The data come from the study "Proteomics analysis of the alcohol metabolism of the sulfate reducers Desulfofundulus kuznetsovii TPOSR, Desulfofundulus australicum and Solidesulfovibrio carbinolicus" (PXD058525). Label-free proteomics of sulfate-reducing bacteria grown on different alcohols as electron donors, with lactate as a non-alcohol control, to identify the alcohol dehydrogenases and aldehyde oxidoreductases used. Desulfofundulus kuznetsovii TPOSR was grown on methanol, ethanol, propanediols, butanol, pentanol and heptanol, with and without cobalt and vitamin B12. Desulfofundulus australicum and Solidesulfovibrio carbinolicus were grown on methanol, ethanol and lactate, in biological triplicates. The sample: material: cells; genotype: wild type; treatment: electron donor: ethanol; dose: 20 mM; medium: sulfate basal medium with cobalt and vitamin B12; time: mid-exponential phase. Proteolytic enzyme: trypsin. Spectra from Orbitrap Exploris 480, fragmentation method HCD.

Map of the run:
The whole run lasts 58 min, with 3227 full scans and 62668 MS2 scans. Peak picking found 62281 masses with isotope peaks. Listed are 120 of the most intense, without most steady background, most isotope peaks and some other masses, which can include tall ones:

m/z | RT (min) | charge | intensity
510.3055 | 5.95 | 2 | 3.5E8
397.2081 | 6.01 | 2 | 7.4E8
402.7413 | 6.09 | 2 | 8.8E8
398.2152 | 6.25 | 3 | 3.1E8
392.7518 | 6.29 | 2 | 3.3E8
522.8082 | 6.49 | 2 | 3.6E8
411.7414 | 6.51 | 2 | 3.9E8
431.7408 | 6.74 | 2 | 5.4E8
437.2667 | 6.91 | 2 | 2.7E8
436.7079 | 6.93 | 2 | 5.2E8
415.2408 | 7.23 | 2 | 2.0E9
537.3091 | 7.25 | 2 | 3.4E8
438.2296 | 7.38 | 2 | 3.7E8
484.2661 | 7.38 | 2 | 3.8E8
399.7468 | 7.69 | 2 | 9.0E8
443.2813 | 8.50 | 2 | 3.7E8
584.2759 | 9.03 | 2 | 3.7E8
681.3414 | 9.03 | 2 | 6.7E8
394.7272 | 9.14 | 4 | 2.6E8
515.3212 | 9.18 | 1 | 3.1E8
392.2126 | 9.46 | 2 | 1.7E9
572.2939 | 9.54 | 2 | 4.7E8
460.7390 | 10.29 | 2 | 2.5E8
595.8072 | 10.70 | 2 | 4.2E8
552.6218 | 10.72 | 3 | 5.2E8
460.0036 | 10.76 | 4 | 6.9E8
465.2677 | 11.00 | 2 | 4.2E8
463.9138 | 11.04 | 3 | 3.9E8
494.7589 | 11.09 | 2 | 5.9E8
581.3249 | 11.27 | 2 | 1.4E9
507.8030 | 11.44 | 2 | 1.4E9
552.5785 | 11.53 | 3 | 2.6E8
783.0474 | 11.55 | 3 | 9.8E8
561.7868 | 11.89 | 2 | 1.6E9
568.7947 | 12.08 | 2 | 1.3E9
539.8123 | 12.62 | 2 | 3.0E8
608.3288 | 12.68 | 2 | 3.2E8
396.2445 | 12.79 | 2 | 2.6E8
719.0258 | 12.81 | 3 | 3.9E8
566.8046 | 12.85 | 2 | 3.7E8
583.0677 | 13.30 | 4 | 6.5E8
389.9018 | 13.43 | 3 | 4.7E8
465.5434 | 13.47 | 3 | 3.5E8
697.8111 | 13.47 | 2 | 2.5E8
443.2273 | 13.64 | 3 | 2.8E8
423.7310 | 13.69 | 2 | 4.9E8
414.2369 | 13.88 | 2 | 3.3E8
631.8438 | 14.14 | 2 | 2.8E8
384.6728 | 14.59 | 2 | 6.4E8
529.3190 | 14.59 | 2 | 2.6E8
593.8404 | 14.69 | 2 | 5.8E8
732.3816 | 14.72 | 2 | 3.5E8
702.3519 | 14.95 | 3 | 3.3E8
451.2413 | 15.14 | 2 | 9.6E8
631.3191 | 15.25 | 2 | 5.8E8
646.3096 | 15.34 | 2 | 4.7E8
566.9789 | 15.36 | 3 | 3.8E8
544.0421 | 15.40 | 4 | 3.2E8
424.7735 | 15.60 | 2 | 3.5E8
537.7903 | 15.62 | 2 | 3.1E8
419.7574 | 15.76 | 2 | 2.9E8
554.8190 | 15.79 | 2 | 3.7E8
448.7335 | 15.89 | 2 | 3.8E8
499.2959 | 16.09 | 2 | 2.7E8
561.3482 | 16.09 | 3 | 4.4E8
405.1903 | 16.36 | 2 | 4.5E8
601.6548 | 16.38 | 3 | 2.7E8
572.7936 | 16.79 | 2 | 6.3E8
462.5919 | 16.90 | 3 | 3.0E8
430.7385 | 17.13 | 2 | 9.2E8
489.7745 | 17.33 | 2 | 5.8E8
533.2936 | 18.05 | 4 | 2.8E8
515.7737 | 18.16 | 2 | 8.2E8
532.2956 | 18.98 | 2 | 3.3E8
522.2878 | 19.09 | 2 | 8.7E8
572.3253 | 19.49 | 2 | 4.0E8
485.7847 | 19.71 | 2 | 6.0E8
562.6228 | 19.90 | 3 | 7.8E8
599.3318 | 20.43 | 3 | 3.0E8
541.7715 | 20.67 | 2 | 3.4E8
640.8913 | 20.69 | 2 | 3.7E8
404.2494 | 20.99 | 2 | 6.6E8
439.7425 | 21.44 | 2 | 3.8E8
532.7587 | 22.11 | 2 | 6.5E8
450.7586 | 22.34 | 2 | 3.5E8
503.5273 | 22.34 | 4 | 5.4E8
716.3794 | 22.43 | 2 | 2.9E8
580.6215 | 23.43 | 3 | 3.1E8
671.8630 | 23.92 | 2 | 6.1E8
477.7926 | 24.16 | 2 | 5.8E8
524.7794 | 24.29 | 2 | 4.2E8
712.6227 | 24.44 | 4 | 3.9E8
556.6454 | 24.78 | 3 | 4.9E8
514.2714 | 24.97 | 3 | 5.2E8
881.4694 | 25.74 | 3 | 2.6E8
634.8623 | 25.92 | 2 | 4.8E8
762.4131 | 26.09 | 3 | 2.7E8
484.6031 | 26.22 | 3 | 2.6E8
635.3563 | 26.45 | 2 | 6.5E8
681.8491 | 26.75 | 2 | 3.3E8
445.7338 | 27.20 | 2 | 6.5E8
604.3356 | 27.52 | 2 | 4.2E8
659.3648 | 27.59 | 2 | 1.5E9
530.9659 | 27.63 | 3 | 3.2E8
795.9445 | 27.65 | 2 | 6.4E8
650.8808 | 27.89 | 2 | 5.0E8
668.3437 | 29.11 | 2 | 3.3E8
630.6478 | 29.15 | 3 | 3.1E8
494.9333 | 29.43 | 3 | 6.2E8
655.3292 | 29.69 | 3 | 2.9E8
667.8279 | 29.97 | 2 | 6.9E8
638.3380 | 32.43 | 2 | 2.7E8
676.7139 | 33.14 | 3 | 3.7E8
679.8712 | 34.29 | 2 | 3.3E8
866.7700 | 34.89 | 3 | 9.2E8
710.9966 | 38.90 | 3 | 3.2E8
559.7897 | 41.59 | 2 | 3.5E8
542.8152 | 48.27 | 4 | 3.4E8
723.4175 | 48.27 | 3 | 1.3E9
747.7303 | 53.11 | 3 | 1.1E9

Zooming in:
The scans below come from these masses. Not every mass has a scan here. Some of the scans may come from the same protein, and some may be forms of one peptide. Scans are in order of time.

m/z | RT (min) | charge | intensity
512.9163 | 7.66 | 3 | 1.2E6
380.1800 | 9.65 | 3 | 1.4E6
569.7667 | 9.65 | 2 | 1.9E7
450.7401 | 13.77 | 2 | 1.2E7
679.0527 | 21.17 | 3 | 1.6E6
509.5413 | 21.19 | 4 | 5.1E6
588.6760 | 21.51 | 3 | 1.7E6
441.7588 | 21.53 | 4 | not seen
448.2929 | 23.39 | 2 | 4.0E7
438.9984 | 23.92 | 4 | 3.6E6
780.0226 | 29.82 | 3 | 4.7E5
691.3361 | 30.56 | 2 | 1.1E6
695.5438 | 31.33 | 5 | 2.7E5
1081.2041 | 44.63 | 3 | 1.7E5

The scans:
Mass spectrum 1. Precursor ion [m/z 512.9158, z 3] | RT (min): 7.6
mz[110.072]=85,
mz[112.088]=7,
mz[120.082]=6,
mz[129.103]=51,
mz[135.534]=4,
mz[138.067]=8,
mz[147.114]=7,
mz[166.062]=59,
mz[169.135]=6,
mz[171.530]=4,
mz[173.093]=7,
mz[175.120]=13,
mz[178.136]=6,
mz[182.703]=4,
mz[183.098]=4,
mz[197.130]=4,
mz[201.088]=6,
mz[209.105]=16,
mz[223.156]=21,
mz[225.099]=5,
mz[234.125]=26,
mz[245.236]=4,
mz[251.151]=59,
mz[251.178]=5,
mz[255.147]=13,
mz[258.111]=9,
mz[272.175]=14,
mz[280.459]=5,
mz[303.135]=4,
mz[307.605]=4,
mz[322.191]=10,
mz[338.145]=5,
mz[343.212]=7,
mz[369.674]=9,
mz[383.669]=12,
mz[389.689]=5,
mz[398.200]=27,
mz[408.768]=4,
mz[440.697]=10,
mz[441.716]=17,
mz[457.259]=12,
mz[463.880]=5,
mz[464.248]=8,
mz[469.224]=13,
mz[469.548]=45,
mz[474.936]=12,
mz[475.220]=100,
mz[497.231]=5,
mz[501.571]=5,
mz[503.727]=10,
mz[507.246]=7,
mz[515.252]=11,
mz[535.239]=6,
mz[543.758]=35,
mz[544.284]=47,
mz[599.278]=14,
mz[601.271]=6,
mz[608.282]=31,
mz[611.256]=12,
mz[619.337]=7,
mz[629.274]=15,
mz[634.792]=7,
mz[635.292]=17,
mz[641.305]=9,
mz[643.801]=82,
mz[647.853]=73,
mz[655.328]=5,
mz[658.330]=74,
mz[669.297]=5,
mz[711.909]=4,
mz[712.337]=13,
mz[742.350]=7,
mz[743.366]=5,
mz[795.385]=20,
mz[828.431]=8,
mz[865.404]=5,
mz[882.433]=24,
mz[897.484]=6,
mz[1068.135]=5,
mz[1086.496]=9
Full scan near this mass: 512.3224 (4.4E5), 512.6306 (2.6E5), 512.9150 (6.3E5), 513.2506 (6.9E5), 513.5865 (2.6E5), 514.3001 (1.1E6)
What each peak is:
- y1 +R, 175.12
- y2 +P, 272.18
- y3 +A, 343.21
- y4 +N, 457.26
- y5 +S, 544.28
- y6 +N, 658.33
- y7 +H, 795.39
- y7^2+, 398.20
- y8 +S, 882.43
- y8^2+, 441.72
- y9^2+ +F, 515.25
- y10 +G, 1086.50
- y10^2+, 543.76
- y11^2+ +E, 608.28
- y12^2+ +A, 643.80
- y13^2+ +H, 712.34
- y13^3+, 475.22
- b2 +IH, 251.15
- b3 +A, 322.19
- b6 +EGF, 655.33
- b7 +S, 742.35
- b9^2+ +HN, 497.23
- y2-NH3, 255.15
- y6-NH3, 641.31
- y7-NH3^2+, 389.69
- y8-NH3, 865.40
- y10-NH3^2+, 535.24
- y11-H2O^2+, 599.28
- y12-H2O^2+, 634.79
- y12-NH3^2+, 635.29
- a2, 223.16
- precursor-NH3^3+, 507.25
- internal-AE-CO, 173.09
- internal-AE, 201.09
- internal-HA, 209.11
- internal-SH, 225.10
- internal-AEG, 258.11
- imm H, 110.07
- imm R-NH3, 112.09
- imm F, 120.08
ID: IHAEGFSHNSNAPR
Estimated confidence: 99%
Protein: TetR/AcrR family transcriptional regulator (C3Y92_05160, A0A4P6HHQ8, Solidesulfovibrio carbinolicus)

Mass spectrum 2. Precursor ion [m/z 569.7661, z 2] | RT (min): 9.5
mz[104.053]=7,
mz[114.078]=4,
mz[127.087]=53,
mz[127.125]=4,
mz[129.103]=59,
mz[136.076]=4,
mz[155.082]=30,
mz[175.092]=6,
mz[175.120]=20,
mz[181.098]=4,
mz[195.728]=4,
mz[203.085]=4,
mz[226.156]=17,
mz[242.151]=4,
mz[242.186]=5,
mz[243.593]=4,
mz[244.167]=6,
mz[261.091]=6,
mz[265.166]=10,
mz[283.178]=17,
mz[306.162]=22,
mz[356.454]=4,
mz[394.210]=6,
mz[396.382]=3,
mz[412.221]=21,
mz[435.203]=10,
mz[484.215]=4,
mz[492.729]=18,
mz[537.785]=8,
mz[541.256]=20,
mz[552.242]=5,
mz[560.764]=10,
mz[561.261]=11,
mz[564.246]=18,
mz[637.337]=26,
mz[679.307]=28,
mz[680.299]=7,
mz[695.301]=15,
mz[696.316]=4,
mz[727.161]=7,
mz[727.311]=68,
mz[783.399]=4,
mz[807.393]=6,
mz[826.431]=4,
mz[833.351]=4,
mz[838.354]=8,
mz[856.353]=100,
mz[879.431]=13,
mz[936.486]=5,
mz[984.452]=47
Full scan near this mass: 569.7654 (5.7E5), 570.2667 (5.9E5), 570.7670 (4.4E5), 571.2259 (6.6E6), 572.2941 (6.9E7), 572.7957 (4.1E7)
What each peak is:
- y1 +R, 175.12
- y2 +M, 306.16
- y3 +E, 435.20
- y4 +E, 564.25
- y5 +Y, 727.31
- y6 +E, 856.35
- y7 +K, 984.45
- y7^2+, 492.73
- y8^2+ +P, 541.26
- b2 +GP, 155.08
- b3 +K, 283.18
- b4 +E, 412.22
- y7-NH3^2+, 484.22
- b3-H2O, 265.17
- b4-H2O, 394.21
- a2, 127.09
- precursor-H2O^2+, 560.76
- internal-PK, 226.16
- internal-EM, 261.09
- imm M, 104.05
- imm Y, 136.08
- precursor-H2O^2+ isotope, 561.26
ID: GPKEYEEMR
Estimated confidence: 99%
Protein: Pyridine nucleotide-disulfide oxidoreductase (C3Y92_12115, A0A4P6HL50, Solidesulfovibrio carbinolicus)

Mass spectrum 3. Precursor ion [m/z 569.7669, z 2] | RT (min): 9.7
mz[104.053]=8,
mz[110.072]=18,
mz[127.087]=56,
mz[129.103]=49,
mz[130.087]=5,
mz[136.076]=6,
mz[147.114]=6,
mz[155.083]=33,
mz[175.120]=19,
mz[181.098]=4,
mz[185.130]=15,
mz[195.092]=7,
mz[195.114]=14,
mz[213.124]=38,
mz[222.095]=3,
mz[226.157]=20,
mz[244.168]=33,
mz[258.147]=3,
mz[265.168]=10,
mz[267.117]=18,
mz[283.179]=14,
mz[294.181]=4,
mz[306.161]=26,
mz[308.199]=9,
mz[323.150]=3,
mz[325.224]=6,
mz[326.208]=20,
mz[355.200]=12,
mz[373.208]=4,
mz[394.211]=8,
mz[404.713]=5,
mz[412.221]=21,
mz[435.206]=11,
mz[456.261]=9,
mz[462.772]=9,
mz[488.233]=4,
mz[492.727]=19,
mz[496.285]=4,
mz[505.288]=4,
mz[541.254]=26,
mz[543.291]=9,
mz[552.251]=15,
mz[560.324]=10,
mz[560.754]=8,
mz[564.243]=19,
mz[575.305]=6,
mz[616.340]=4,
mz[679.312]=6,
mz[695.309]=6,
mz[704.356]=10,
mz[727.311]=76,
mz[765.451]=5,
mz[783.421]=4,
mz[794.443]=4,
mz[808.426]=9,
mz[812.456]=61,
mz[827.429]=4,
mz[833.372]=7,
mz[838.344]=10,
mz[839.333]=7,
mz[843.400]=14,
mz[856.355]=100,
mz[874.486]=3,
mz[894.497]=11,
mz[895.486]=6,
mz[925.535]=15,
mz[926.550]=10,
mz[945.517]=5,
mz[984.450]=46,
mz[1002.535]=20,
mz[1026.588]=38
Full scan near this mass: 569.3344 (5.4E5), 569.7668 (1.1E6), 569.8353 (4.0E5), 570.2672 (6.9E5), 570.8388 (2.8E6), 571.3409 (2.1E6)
The same precursor as scan 2 and at about the same time. Shared peaks include that scan's y2, y3, y4, y5, y6, y7, y7^2+ and y8^2+.
What each peak is:
- y1 +R, 175.12
- y2 +M, 306.16
- y3 +E, 435.21
- y4 +E, 564.24
- y5 +Y, 727.31
- y6 +E, 856.36
- y7 +K, 984.45
- y7^2+, 492.73
- y8^2+ +P, 541.25
- b2 +GP, 155.08
- b3 +K, 283.18
- b4 +E, 412.22
- b7 +YEE, 833.37
- y6-H2O, 838.34
- y6-NH3, 839.33
- b3-H2O, 265.17
- b4-H2O, 394.21
- a2, 127.09
- precursor-H2O^2+, 560.75
- internal-PK, 226.16
- internal-KE, 258.15
- internal-PKE, 355.20
- imm M, 104.05
- imm Y, 136.08
ID: GPKEYEEMR
Estimated confidence: 99%
Protein: Pyridine nucleotide-disulfide oxidoreductase (C3Y92_12115, A0A4P6HL50, Solidesulfovibrio carbinolicus)

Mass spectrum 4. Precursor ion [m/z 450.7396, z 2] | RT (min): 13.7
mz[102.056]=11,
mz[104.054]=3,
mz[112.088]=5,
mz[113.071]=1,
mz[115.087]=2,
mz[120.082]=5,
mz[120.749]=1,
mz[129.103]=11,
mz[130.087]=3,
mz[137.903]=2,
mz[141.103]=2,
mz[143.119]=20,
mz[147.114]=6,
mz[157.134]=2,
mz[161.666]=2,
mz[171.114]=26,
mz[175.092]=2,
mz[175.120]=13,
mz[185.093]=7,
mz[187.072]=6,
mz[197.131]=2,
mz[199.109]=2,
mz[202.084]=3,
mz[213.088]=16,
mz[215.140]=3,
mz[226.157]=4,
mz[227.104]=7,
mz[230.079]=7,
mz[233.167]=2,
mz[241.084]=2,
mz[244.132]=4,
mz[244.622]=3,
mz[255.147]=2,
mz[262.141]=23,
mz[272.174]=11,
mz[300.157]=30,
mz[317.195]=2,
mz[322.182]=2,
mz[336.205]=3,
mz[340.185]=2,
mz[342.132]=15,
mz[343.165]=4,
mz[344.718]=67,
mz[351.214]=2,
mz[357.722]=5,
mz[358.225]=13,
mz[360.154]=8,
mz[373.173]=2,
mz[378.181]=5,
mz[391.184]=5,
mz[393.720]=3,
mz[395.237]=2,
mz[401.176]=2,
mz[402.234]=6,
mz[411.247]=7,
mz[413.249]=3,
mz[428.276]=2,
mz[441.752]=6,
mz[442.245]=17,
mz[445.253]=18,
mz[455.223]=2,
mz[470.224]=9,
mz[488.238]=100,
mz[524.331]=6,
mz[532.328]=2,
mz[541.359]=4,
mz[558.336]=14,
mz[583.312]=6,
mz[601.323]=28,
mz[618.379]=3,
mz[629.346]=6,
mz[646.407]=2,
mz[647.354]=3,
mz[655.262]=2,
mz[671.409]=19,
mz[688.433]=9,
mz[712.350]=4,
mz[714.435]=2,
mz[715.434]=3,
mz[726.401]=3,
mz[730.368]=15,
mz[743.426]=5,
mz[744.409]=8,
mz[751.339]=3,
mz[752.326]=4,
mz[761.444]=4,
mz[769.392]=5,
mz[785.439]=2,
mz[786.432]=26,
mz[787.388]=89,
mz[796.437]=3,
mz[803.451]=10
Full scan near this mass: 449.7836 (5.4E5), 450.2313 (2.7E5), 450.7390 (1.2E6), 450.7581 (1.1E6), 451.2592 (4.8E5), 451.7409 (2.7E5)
What each peak is:
- y1 +K, 147.11
- y2 +D, 262.14
- y3 +E, 391.18
- y4 +P, 488.24
- y4^2+, 244.62
- y5 +L, 601.32
- y6 +E, 730.37
- y7 +G, 787.39
- b2 +LG, 171.11
- b3 +E, 300.16
- y1-H2O, 129.10
- y1-NH3, 130.09
- y2-H2O, 244.13
- y3-H2O, 373.17
- y4-H2O, 470.22
- y5-H2O, 583.31
- y6-H2O, 712.35
- a2, 143.12
- internal-GE, 187.07
- internal-PE-CO, 199.11
- internal-PE, 227.10
- internal-PED, 342.13
- imm E, 102.06
ID: LGELPEDK
Estimated confidence: 99%
Protein: Pyridine nucleotide-disulfide oxidoreductase (C3Y92_12115, A0A4P6HL50, Solidesulfovibrio carbinolicus)

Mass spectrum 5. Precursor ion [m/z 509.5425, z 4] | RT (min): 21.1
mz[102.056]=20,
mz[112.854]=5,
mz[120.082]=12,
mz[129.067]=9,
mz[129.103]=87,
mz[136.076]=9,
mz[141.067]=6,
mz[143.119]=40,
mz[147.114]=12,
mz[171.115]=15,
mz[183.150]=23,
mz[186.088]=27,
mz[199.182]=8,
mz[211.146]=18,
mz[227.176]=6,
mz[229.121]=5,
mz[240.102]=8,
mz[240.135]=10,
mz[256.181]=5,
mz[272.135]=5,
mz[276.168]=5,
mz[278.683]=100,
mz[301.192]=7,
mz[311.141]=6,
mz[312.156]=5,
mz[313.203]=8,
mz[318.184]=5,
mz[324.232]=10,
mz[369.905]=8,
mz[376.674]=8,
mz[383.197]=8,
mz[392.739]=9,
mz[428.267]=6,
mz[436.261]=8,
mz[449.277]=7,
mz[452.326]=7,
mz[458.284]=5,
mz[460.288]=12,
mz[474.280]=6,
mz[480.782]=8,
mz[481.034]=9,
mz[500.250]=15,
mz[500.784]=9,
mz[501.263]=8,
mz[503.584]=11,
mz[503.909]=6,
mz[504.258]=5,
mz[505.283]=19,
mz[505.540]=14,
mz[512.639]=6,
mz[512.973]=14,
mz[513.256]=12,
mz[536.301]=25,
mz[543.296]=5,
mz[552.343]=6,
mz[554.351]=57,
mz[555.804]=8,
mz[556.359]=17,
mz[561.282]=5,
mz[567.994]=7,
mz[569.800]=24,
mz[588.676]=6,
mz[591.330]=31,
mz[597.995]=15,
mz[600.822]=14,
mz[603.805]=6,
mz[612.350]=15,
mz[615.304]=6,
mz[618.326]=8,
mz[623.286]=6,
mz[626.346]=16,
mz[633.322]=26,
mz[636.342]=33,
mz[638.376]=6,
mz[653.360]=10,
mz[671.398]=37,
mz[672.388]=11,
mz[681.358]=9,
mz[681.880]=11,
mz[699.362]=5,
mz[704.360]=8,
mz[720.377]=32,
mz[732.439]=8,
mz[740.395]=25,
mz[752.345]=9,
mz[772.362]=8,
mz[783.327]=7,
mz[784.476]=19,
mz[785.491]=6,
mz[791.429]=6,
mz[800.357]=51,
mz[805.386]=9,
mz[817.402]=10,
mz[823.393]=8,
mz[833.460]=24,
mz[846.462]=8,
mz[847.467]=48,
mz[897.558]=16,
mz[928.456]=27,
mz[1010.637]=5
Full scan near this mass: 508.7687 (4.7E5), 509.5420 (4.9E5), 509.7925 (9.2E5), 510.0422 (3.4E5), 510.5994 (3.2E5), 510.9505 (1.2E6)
What each peak is:
- y1 +K, 147.11
- y3 +GP, 301.19
- y5 +VR, 556.36
- y5^2+, 278.68
- y7 +LD, 784.48
- y7^2+, 392.74
- y8 +L, 897.56
- y8^2+, 449.28
- y9 +L, 1010.64
- y10^2+ +P, 554.35
- y10^3+, 369.91
- y14^3+, 512.64
- y16^3+ +LD, 588.68
- y17^4+ +R, 480.78
- b2 +DR, 272.14
- b4 +LD, 500.25
- b7 +NGE, 800.36
- b8 +K, 928.46
- b9^2+ +P, 513.26
- b10^2+ +L, 569.80
- b11^2+ +L, 626.35
- b13^2+ +LD, 740.40
- b16^3+ +VRG, 598.00
- y1-H2O, 129.10
- b7-NH3, 783.33
- b9-H2O^2+, 504.26
- b10-NH3^2+, 561.28
- a7, 772.36
- precursor-NH3^4+, 505.28
- internal-VRG, 313.20
- internal-PLL, 324.23
- internal-KPLL, 452.33
- internal-PLLLD, 552.34
- imm E, 102.06
- y17^4+ isotope, 481.03
ID: DRLDNGEKPLLLDVRGPK
Estimated confidence: 99%
Protein: Pyridine nucleotide-disulfide oxidoreductase (C3Y92_12115, A0A4P6HL50, Solidesulfovibrio carbinolicus)

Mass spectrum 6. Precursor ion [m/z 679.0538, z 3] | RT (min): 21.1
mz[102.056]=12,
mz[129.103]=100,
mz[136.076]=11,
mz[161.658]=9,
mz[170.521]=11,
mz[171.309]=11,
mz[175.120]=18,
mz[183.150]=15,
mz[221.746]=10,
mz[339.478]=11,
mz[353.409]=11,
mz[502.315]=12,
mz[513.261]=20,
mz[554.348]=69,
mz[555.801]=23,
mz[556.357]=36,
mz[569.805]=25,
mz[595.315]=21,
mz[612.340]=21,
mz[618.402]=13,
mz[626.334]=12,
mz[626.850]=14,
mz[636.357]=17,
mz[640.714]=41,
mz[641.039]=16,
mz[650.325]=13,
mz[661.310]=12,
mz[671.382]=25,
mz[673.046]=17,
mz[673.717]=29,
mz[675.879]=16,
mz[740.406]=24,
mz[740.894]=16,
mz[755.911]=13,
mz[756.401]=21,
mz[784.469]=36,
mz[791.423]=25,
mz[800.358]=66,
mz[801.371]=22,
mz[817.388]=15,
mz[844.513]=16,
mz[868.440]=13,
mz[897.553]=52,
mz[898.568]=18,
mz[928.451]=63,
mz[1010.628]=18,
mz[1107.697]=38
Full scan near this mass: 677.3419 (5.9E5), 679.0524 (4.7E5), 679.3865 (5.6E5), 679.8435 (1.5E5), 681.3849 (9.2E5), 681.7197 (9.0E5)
Same neutral mass as scan 5, in a different charge state and at about the same time. Recurring here: that scan's b10^2+, b11^2+, b13^2+, y5, y7, y8, y9 and y10^2+.
What each peak is:
- y5, 556.36
- y6 +D, 671.38
- y7 +L, 784.47
- y8 +L, 897.55
- y9 +L, 1010.63
- y10 +P, 1107.70
- y10^2+, 554.35
- y11^2+ +K, 618.40
- b7, 800.36
- b8 +K, 928.45
- b9^2+ +P, 513.26
- b10^2+ +L, 569.81
- b11^2+ +L, 626.33
- b13^2+ +LD, 740.41
- y1-H2O, 129.10
- precursor-H2O^3+, 673.05
- imm E, 102.06
ID: DRLDNGEKPLLLDVRGPK
Estimated confidence: 90%
Protein: Pyridine nucleotide-disulfide oxidoreductase (C3Y92_12115, A0A4P6HL50, Solidesulfovibrio carbinolicus)

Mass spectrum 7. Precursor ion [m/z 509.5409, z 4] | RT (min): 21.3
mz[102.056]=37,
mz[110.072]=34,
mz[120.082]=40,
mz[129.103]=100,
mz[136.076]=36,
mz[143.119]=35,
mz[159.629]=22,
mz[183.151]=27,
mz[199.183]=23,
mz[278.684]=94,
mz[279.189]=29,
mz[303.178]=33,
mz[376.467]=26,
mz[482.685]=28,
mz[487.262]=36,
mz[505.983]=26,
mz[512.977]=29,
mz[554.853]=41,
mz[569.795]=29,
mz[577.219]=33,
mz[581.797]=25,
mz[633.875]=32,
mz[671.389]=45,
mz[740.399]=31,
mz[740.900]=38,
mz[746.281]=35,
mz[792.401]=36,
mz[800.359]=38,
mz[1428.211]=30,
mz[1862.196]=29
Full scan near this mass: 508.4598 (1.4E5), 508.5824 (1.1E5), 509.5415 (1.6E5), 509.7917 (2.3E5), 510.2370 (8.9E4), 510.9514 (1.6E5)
Same neutral mass as scan 6, in a different charge state and at about the same time. Shared peaks include scan 6's b7, b10^2+, b13^2+ and y6.
What each peak is:
- y5^2+, 278.68
- y6 +D, 671.39
- b7, 800.36
- b10^2+ +KPL, 569.80
- b13^2+ +LLD, 740.40
- y1-H2O, 129.10
- imm E, 102.06
- b13^2+ isotope, 740.90
ID: DRLDNGEKPLLLDVRGPK
Estimated confidence: 60%
Protein: Pyridine nucleotide-disulfide oxidoreductase (C3Y92_12115, A0A4P6HL50, Solidesulfovibrio carbinolicus), if the peptide is right

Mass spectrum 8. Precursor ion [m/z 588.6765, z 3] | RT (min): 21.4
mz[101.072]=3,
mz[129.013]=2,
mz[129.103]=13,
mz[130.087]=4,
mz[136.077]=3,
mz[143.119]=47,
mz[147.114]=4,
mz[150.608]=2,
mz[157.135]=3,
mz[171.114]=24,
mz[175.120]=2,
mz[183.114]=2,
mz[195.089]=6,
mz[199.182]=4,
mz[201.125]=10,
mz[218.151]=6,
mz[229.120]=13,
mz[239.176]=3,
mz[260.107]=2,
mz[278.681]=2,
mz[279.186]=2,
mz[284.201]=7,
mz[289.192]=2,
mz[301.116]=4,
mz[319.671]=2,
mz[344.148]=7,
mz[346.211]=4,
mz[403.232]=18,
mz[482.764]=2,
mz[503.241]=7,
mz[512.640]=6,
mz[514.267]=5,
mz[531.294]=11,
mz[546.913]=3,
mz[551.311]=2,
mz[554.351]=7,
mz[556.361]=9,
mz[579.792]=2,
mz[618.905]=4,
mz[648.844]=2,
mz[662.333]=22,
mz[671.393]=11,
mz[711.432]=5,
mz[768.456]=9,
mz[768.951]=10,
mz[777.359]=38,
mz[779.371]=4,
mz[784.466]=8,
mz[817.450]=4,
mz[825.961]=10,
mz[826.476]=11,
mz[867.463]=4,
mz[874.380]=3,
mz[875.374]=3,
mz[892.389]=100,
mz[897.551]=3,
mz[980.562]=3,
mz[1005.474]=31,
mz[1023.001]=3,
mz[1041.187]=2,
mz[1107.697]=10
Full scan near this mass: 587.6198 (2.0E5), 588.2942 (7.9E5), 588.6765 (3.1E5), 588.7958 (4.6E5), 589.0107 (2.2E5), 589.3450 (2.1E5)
Compared with scan 6, this peptide measures about 271.13 Da lighter. Recurring here: that scan's y5, y6, y7, y8, y10 and y10^2+.
What each peak is:
- y1 +K, 147.11
- y5, 556.36
- y5^2+, 278.68
- y6 +D, 671.39
- y7 +L, 784.47
- y8 +L, 897.55
- y10 +PL, 1107.70
- y10^2+, 554.35
- y13^2+ +GEK, 711.43
- y14^2+ +N, 768.46
- y14^3+, 512.64
- y15^2+ +D, 825.96
- b2 +LD, 229.12
- b8, 867.46
- y1-H2O, 129.10
- y1-NH3, 130.09
- y15-NH3^2+, 817.45
- a2, 201.13
- internal-NGE, 301.12
- y14^2+ isotope, 768.95
ID: LDNGEKPLLLDVRGPK
Estimated confidence: 99%
Protein: Pyridine nucleotide-disulfide oxidoreductase (C3Y92_12115, A0A4P6HL50, Solidesulfovibrio carbinolicus)
Probable co-eluting peptide: GLIDDMQGGAAK (2+, m/z 588.29): b2 171.11, y2 218.15, b3 284.20, y4 346.21, y5 403.23, y6 531.29, y7 662.33, y8 777.36, y9 892.39, y10 1005.47

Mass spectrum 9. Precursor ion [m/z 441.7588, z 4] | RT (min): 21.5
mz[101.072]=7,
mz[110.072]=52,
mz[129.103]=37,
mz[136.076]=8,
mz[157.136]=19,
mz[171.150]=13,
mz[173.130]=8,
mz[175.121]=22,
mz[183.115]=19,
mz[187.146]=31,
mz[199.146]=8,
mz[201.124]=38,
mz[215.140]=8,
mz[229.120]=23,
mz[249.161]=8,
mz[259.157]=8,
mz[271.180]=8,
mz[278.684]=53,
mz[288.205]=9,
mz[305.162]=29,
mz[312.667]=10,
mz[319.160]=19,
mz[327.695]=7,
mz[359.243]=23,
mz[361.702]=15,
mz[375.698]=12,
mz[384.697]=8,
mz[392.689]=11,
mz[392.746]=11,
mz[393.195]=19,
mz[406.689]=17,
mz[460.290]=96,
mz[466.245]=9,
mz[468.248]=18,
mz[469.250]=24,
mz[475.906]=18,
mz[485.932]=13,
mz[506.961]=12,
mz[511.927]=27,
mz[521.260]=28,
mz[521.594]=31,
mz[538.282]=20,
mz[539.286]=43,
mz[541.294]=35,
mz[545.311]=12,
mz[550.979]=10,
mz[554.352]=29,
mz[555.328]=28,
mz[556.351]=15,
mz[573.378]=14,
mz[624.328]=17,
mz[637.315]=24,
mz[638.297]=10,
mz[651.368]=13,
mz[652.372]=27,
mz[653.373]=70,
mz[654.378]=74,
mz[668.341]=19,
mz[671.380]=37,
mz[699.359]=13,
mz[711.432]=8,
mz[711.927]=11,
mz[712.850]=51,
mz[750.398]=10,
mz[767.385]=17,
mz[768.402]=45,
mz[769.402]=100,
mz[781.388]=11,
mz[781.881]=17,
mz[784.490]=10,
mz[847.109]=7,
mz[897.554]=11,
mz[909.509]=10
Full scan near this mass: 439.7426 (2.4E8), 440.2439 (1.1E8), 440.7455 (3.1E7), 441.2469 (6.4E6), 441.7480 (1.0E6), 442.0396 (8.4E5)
Same neutral mass as scan 8, in a different charge state and at about the same time. The peaks in common include scan 8's b2, y5, y5^2+, y6, y8, y10^2+ and y13^2+.
What each peak is:
- y5, 556.35
- y5^2+, 278.68
- y6 +D, 671.38
- y8 +LL, 897.55
- y10^2+ +PL, 554.35
- y13^2+ +GEK, 711.43
- y15^3+ +DN, 550.98
- b2 +LD, 229.12
- y1-H2O, 129.10
- y6-H2O, 653.37
- a2, 201.12
- y13^2+ isotope, 711.93
ID: LDNGEKPLLLDVRGPK
Estimated confidence: 90%
Protein: Pyridine nucleotide-disulfide oxidoreductase (C3Y92_12115, A0A4P6HL50, Solidesulfovibrio carbinolicus)

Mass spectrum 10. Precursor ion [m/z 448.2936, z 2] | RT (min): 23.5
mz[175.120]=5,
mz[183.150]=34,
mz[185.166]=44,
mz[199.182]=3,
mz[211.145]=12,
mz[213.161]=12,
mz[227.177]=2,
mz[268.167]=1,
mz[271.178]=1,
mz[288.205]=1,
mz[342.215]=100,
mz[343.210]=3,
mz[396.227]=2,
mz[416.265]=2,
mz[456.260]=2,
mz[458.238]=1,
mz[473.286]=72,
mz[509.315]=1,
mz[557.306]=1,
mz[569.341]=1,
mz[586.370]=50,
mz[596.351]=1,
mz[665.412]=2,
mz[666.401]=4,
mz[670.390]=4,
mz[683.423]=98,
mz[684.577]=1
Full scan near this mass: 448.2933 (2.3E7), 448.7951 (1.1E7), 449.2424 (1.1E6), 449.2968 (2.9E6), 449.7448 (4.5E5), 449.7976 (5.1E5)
What each peak is:
- y1 +R, 175.12
- y2 +L, 288.21
- y3 +Q, 416.27
- y4 +G, 473.29
- y5 +L, 586.37
- y6 +P, 683.42
- y6^2+, 342.22
- b2 +LV, 213.16
- y2-NH3, 271.18
- y4-NH3, 456.26
- y5-NH3, 569.34
- y6-NH3, 666.40
- a2, 185.17
- internal-PL-CO, 183.15
- internal-PL, 211.15
- internal-PLG, 268.17
- internal-PLGQ, 396.23
ID: LVPLGQLR
Estimated confidence: 99%
Protein: Pyridine nucleotide-disulfide oxidoreductase (C3Y92_12115, A0A4P6HL50, Solidesulfovibrio carbinolicus)

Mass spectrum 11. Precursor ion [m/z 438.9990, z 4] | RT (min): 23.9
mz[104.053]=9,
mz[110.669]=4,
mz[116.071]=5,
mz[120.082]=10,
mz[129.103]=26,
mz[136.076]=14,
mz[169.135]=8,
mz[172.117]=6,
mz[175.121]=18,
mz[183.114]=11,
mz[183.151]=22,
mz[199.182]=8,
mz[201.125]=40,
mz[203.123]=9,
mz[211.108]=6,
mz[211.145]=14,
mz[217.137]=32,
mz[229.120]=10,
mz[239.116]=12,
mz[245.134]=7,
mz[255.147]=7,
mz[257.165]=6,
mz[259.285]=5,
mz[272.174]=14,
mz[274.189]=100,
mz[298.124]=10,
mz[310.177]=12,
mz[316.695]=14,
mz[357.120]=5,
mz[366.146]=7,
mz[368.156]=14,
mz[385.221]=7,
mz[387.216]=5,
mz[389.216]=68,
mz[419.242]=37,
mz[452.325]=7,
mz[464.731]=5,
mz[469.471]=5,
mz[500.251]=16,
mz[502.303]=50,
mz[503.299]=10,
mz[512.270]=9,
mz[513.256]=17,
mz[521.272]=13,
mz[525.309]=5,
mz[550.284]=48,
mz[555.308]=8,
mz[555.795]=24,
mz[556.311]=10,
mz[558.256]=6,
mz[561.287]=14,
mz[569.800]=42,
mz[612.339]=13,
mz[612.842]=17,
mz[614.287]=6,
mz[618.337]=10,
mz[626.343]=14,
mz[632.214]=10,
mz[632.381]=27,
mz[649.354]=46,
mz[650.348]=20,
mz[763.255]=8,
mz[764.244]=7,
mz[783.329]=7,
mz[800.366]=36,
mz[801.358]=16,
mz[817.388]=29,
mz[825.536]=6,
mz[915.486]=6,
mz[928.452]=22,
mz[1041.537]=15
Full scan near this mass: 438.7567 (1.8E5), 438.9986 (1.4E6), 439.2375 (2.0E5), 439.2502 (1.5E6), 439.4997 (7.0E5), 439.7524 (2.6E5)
Relative to scan 6, the neutral mass is about 282.17 Da lighter. Recurring here: scan 6's b7, b8, b9^2+, b10^2+ and b11^2+. Shifted by that mass: that scan's y5 to 274.19 (y2 here), y6 to 389.22 (y3 here), y7 to 502.30 (y4 here), y10 to 825.54 (y7 here).
What each peak is:
- y1 +R, 175.12
- y2 +V, 274.19
- y3 +D, 389.22
- y4 +L, 502.30
- y7 +PLL, 825.54
- b3 +DRL, 385.22
- b4 +D, 500.25
- b5 +N, 614.29
- b7 +GE, 800.37
- b8 +K, 928.45
- b8^2+, 464.73
- b9^2+ +P, 513.26
- b10^2+ +L, 569.80
- b11^2+ +L, 626.34
- y2-NH3, 257.17
- b7-NH3, 783.33
- b10-NH3^2+, 561.29
- internal-KPLL, 452.33
ID: DRLDNGEKPLLLDVR
Estimated confidence: 99%
Protein: Pyridine nucleotide-disulfide oxidoreductase (C3Y92_12115, A0A4P6HL50, Solidesulfovibrio carbinolicus)

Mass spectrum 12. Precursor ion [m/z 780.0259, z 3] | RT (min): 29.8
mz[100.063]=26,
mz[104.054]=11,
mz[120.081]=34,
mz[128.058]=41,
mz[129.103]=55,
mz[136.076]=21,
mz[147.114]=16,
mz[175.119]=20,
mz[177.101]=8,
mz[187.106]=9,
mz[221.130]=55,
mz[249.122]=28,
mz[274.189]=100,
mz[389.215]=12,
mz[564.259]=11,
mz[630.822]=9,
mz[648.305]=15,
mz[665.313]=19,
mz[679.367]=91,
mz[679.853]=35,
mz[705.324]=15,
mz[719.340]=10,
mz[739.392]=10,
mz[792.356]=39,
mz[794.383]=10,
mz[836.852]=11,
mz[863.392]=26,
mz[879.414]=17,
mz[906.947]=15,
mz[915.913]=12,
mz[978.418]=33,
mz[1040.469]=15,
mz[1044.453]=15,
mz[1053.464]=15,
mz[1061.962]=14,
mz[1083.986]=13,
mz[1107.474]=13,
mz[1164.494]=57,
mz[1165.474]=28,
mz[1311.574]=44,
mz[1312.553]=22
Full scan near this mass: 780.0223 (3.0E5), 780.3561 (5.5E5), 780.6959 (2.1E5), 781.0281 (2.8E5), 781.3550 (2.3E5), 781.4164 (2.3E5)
What each peak is: -
ID: unknown

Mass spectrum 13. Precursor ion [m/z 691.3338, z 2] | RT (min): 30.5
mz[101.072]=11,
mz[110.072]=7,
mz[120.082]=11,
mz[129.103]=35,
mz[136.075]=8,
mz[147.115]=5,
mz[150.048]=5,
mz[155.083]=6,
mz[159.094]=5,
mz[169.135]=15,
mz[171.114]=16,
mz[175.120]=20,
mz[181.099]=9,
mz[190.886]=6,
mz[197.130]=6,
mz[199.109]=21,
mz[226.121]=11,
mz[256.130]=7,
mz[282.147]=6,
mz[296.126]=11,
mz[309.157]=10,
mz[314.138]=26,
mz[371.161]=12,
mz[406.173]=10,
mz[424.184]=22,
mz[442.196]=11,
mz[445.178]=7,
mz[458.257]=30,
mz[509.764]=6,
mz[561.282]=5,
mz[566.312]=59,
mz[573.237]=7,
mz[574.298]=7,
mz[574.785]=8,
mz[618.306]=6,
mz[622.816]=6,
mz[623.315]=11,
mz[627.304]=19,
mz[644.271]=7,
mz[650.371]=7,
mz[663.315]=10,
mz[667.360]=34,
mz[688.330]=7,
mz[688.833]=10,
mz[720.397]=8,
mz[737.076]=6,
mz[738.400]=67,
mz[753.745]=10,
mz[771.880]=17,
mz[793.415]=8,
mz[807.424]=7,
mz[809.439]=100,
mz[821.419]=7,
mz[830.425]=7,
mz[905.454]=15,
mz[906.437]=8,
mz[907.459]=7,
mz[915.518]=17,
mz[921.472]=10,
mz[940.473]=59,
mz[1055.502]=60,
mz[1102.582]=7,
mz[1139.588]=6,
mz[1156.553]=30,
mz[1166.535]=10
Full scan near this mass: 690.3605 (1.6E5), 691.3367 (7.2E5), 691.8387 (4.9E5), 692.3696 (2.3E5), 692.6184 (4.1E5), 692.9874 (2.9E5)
What each peak is:
- y1 +R, 175.12
- y4 +PFF, 566.31
- y5 +T, 667.36
- y6 +A, 738.40
- y7 +A, 809.44
- y8 +M, 940.47
- y9 +D, 1055.50
- y10 +T, 1156.55
- y11^2+ +P, 627.30
- b3 +AGP, 226.12
- b5 +TD, 442.20
- b6 +M, 573.24
- b7 +A, 644.27
- y6-H2O, 720.40
- y11-H2O^2+, 618.31
- b4-H2O, 309.16
- b5-H2O, 424.18
- a2, 101.07
- internal-GP, 155.08
- internal-PT-CO, 171.11
- internal-PT-H2O, 181.10
- internal-PT, 199.11
- internal-GPT, 256.13
- internal-PTD-H2O, 296.13
- internal-PTD, 314.14
- internal-GPTD, 371.16
- internal-PTDM, 445.18
- imm F, 120.08
ID: AGPTDMAATPFFR
Estimated confidence: 99%
Protein: Glycosyltransferase RgtA/B/C/D-like domain-containing protein (C3Y92_00380, A0A4P6HX16, Solidesulfovibrio carbinolicus)

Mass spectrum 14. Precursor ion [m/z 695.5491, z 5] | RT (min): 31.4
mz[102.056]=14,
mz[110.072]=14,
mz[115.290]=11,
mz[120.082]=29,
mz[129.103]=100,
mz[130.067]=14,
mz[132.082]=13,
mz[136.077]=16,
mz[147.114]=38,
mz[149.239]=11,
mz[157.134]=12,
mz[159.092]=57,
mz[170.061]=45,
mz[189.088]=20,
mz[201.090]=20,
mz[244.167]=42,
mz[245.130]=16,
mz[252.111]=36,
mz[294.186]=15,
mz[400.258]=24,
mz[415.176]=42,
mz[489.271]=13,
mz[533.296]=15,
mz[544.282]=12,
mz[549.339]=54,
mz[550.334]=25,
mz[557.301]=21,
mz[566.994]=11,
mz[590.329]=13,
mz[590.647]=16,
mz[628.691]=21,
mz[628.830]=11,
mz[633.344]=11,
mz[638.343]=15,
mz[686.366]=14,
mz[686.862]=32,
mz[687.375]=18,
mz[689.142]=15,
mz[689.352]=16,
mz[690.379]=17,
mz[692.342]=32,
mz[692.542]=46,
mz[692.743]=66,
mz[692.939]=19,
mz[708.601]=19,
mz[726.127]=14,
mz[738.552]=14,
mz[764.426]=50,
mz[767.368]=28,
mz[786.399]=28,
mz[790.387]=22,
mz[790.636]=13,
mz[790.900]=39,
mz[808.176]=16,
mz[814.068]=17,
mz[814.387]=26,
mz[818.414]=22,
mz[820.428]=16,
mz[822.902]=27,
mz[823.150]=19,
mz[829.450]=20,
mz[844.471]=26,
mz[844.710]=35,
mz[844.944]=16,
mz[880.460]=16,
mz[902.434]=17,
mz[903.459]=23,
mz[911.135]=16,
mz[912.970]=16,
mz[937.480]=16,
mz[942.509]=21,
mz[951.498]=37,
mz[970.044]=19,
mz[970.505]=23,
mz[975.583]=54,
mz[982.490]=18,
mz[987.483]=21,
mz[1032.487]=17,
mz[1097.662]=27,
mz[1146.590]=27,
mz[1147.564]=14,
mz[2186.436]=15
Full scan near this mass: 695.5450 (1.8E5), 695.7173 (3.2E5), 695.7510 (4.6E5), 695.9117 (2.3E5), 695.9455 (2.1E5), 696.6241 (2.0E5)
What each peak is: -
ID: no peptide assigned

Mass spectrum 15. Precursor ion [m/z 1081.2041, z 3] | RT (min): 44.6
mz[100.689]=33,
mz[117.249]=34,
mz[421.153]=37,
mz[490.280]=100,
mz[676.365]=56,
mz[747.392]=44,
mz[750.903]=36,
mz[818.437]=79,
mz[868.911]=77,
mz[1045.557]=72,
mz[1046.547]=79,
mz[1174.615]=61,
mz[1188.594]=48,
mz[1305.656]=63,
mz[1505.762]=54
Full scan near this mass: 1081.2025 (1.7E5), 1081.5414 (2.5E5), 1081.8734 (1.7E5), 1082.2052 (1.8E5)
What each peak is:
- y4, 490.28
- y5 +W, 676.37
- y6 +A, 747.39
- y7 +A, 818.44
- y10 +GGL, 1045.56
- y11 +E, 1174.62
- y12 +M, 1305.66
- y14 +TV, 1505.76
- b9, 1046.55
- b11 +AA, 1188.59
- b16^2+, 868.91
ID: GYEAQRVLEAAGYDNVTVMEGGLAAWPFAR
Estimated confidence: 90%
Protein: Pyridine nucleotide-disulfide oxidoreductase (C3Y92_12115, A0A4P6HL50, Solidesulfovibrio carbinolicus)

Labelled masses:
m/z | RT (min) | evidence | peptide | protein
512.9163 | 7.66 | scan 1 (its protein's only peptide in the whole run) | IHAEGFSHNSNAPR | TetR/AcrR family transcriptional regulator (A0A4P6HHQ8) (rests on one peptide)
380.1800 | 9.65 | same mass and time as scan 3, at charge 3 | GPKEYEEMR | Pyridine nucleotide-disulfide oxidoreductase (A0A4P6HL50)
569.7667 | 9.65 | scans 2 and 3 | GPKEYEEMR | Pyridine nucleotide-disulfide oxidoreductase (A0A4P6HL50)
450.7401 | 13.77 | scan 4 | LGELPEDK | Pyridine nucleotide-disulfide oxidoreductase (A0A4P6HL50)
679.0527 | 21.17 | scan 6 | DRLDNGEKPLLLDVRGPK | Pyridine nucleotide-disulfide oxidoreductase (A0A4P6HL50)
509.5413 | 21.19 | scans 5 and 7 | DRLDNGEKPLLLDVRGPK | Pyridine nucleotide-disulfide oxidoreductase (A0A4P6HL50)
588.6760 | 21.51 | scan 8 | LDNGEKPLLLDVRGPK | Pyridine nucleotide-disulfide oxidoreductase (A0A4P6HL50)
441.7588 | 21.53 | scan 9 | LDNGEKPLLLDVRGPK | Pyridine nucleotide-disulfide oxidoreductase (A0A4P6HL50)
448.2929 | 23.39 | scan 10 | LVPLGQLR | Pyridine nucleotide-disulfide oxidoreductase (A0A4P6HL50)
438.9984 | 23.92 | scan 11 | DRLDNGEKPLLLDVR | Pyridine nucleotide-disulfide oxidoreductase (A0A4P6HL50)
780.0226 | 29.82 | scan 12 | unassigned | -
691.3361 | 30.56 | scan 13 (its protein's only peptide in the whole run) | AGPTDMAATPFFR | Glycosyltransferase RgtA/B/C/D-like domain-containing protein (A0A4P6HX16) (rests on one peptide)
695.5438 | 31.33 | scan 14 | unassigned | -
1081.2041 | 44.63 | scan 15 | GYEAQRVLEAAGYDNVTVMEGGLAAWPFAR | Pyridine nucleotide-disulfide oxidoreductase (A0A4P6HL50)

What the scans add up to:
- Scans 2, 3, 4, 5, 6, 8, 9, 10, 11 and 15: 7 peptides of Pyridine nucleotide-disulfide oxidoreductase (C3Y92_12115, A0A4P6HL50, Solidesulfovibrio carbinolicus). These scans cover residues 472-495, 502-509, 512-519 and 533-562 of its 564 residues. Scan 7 may belong here too.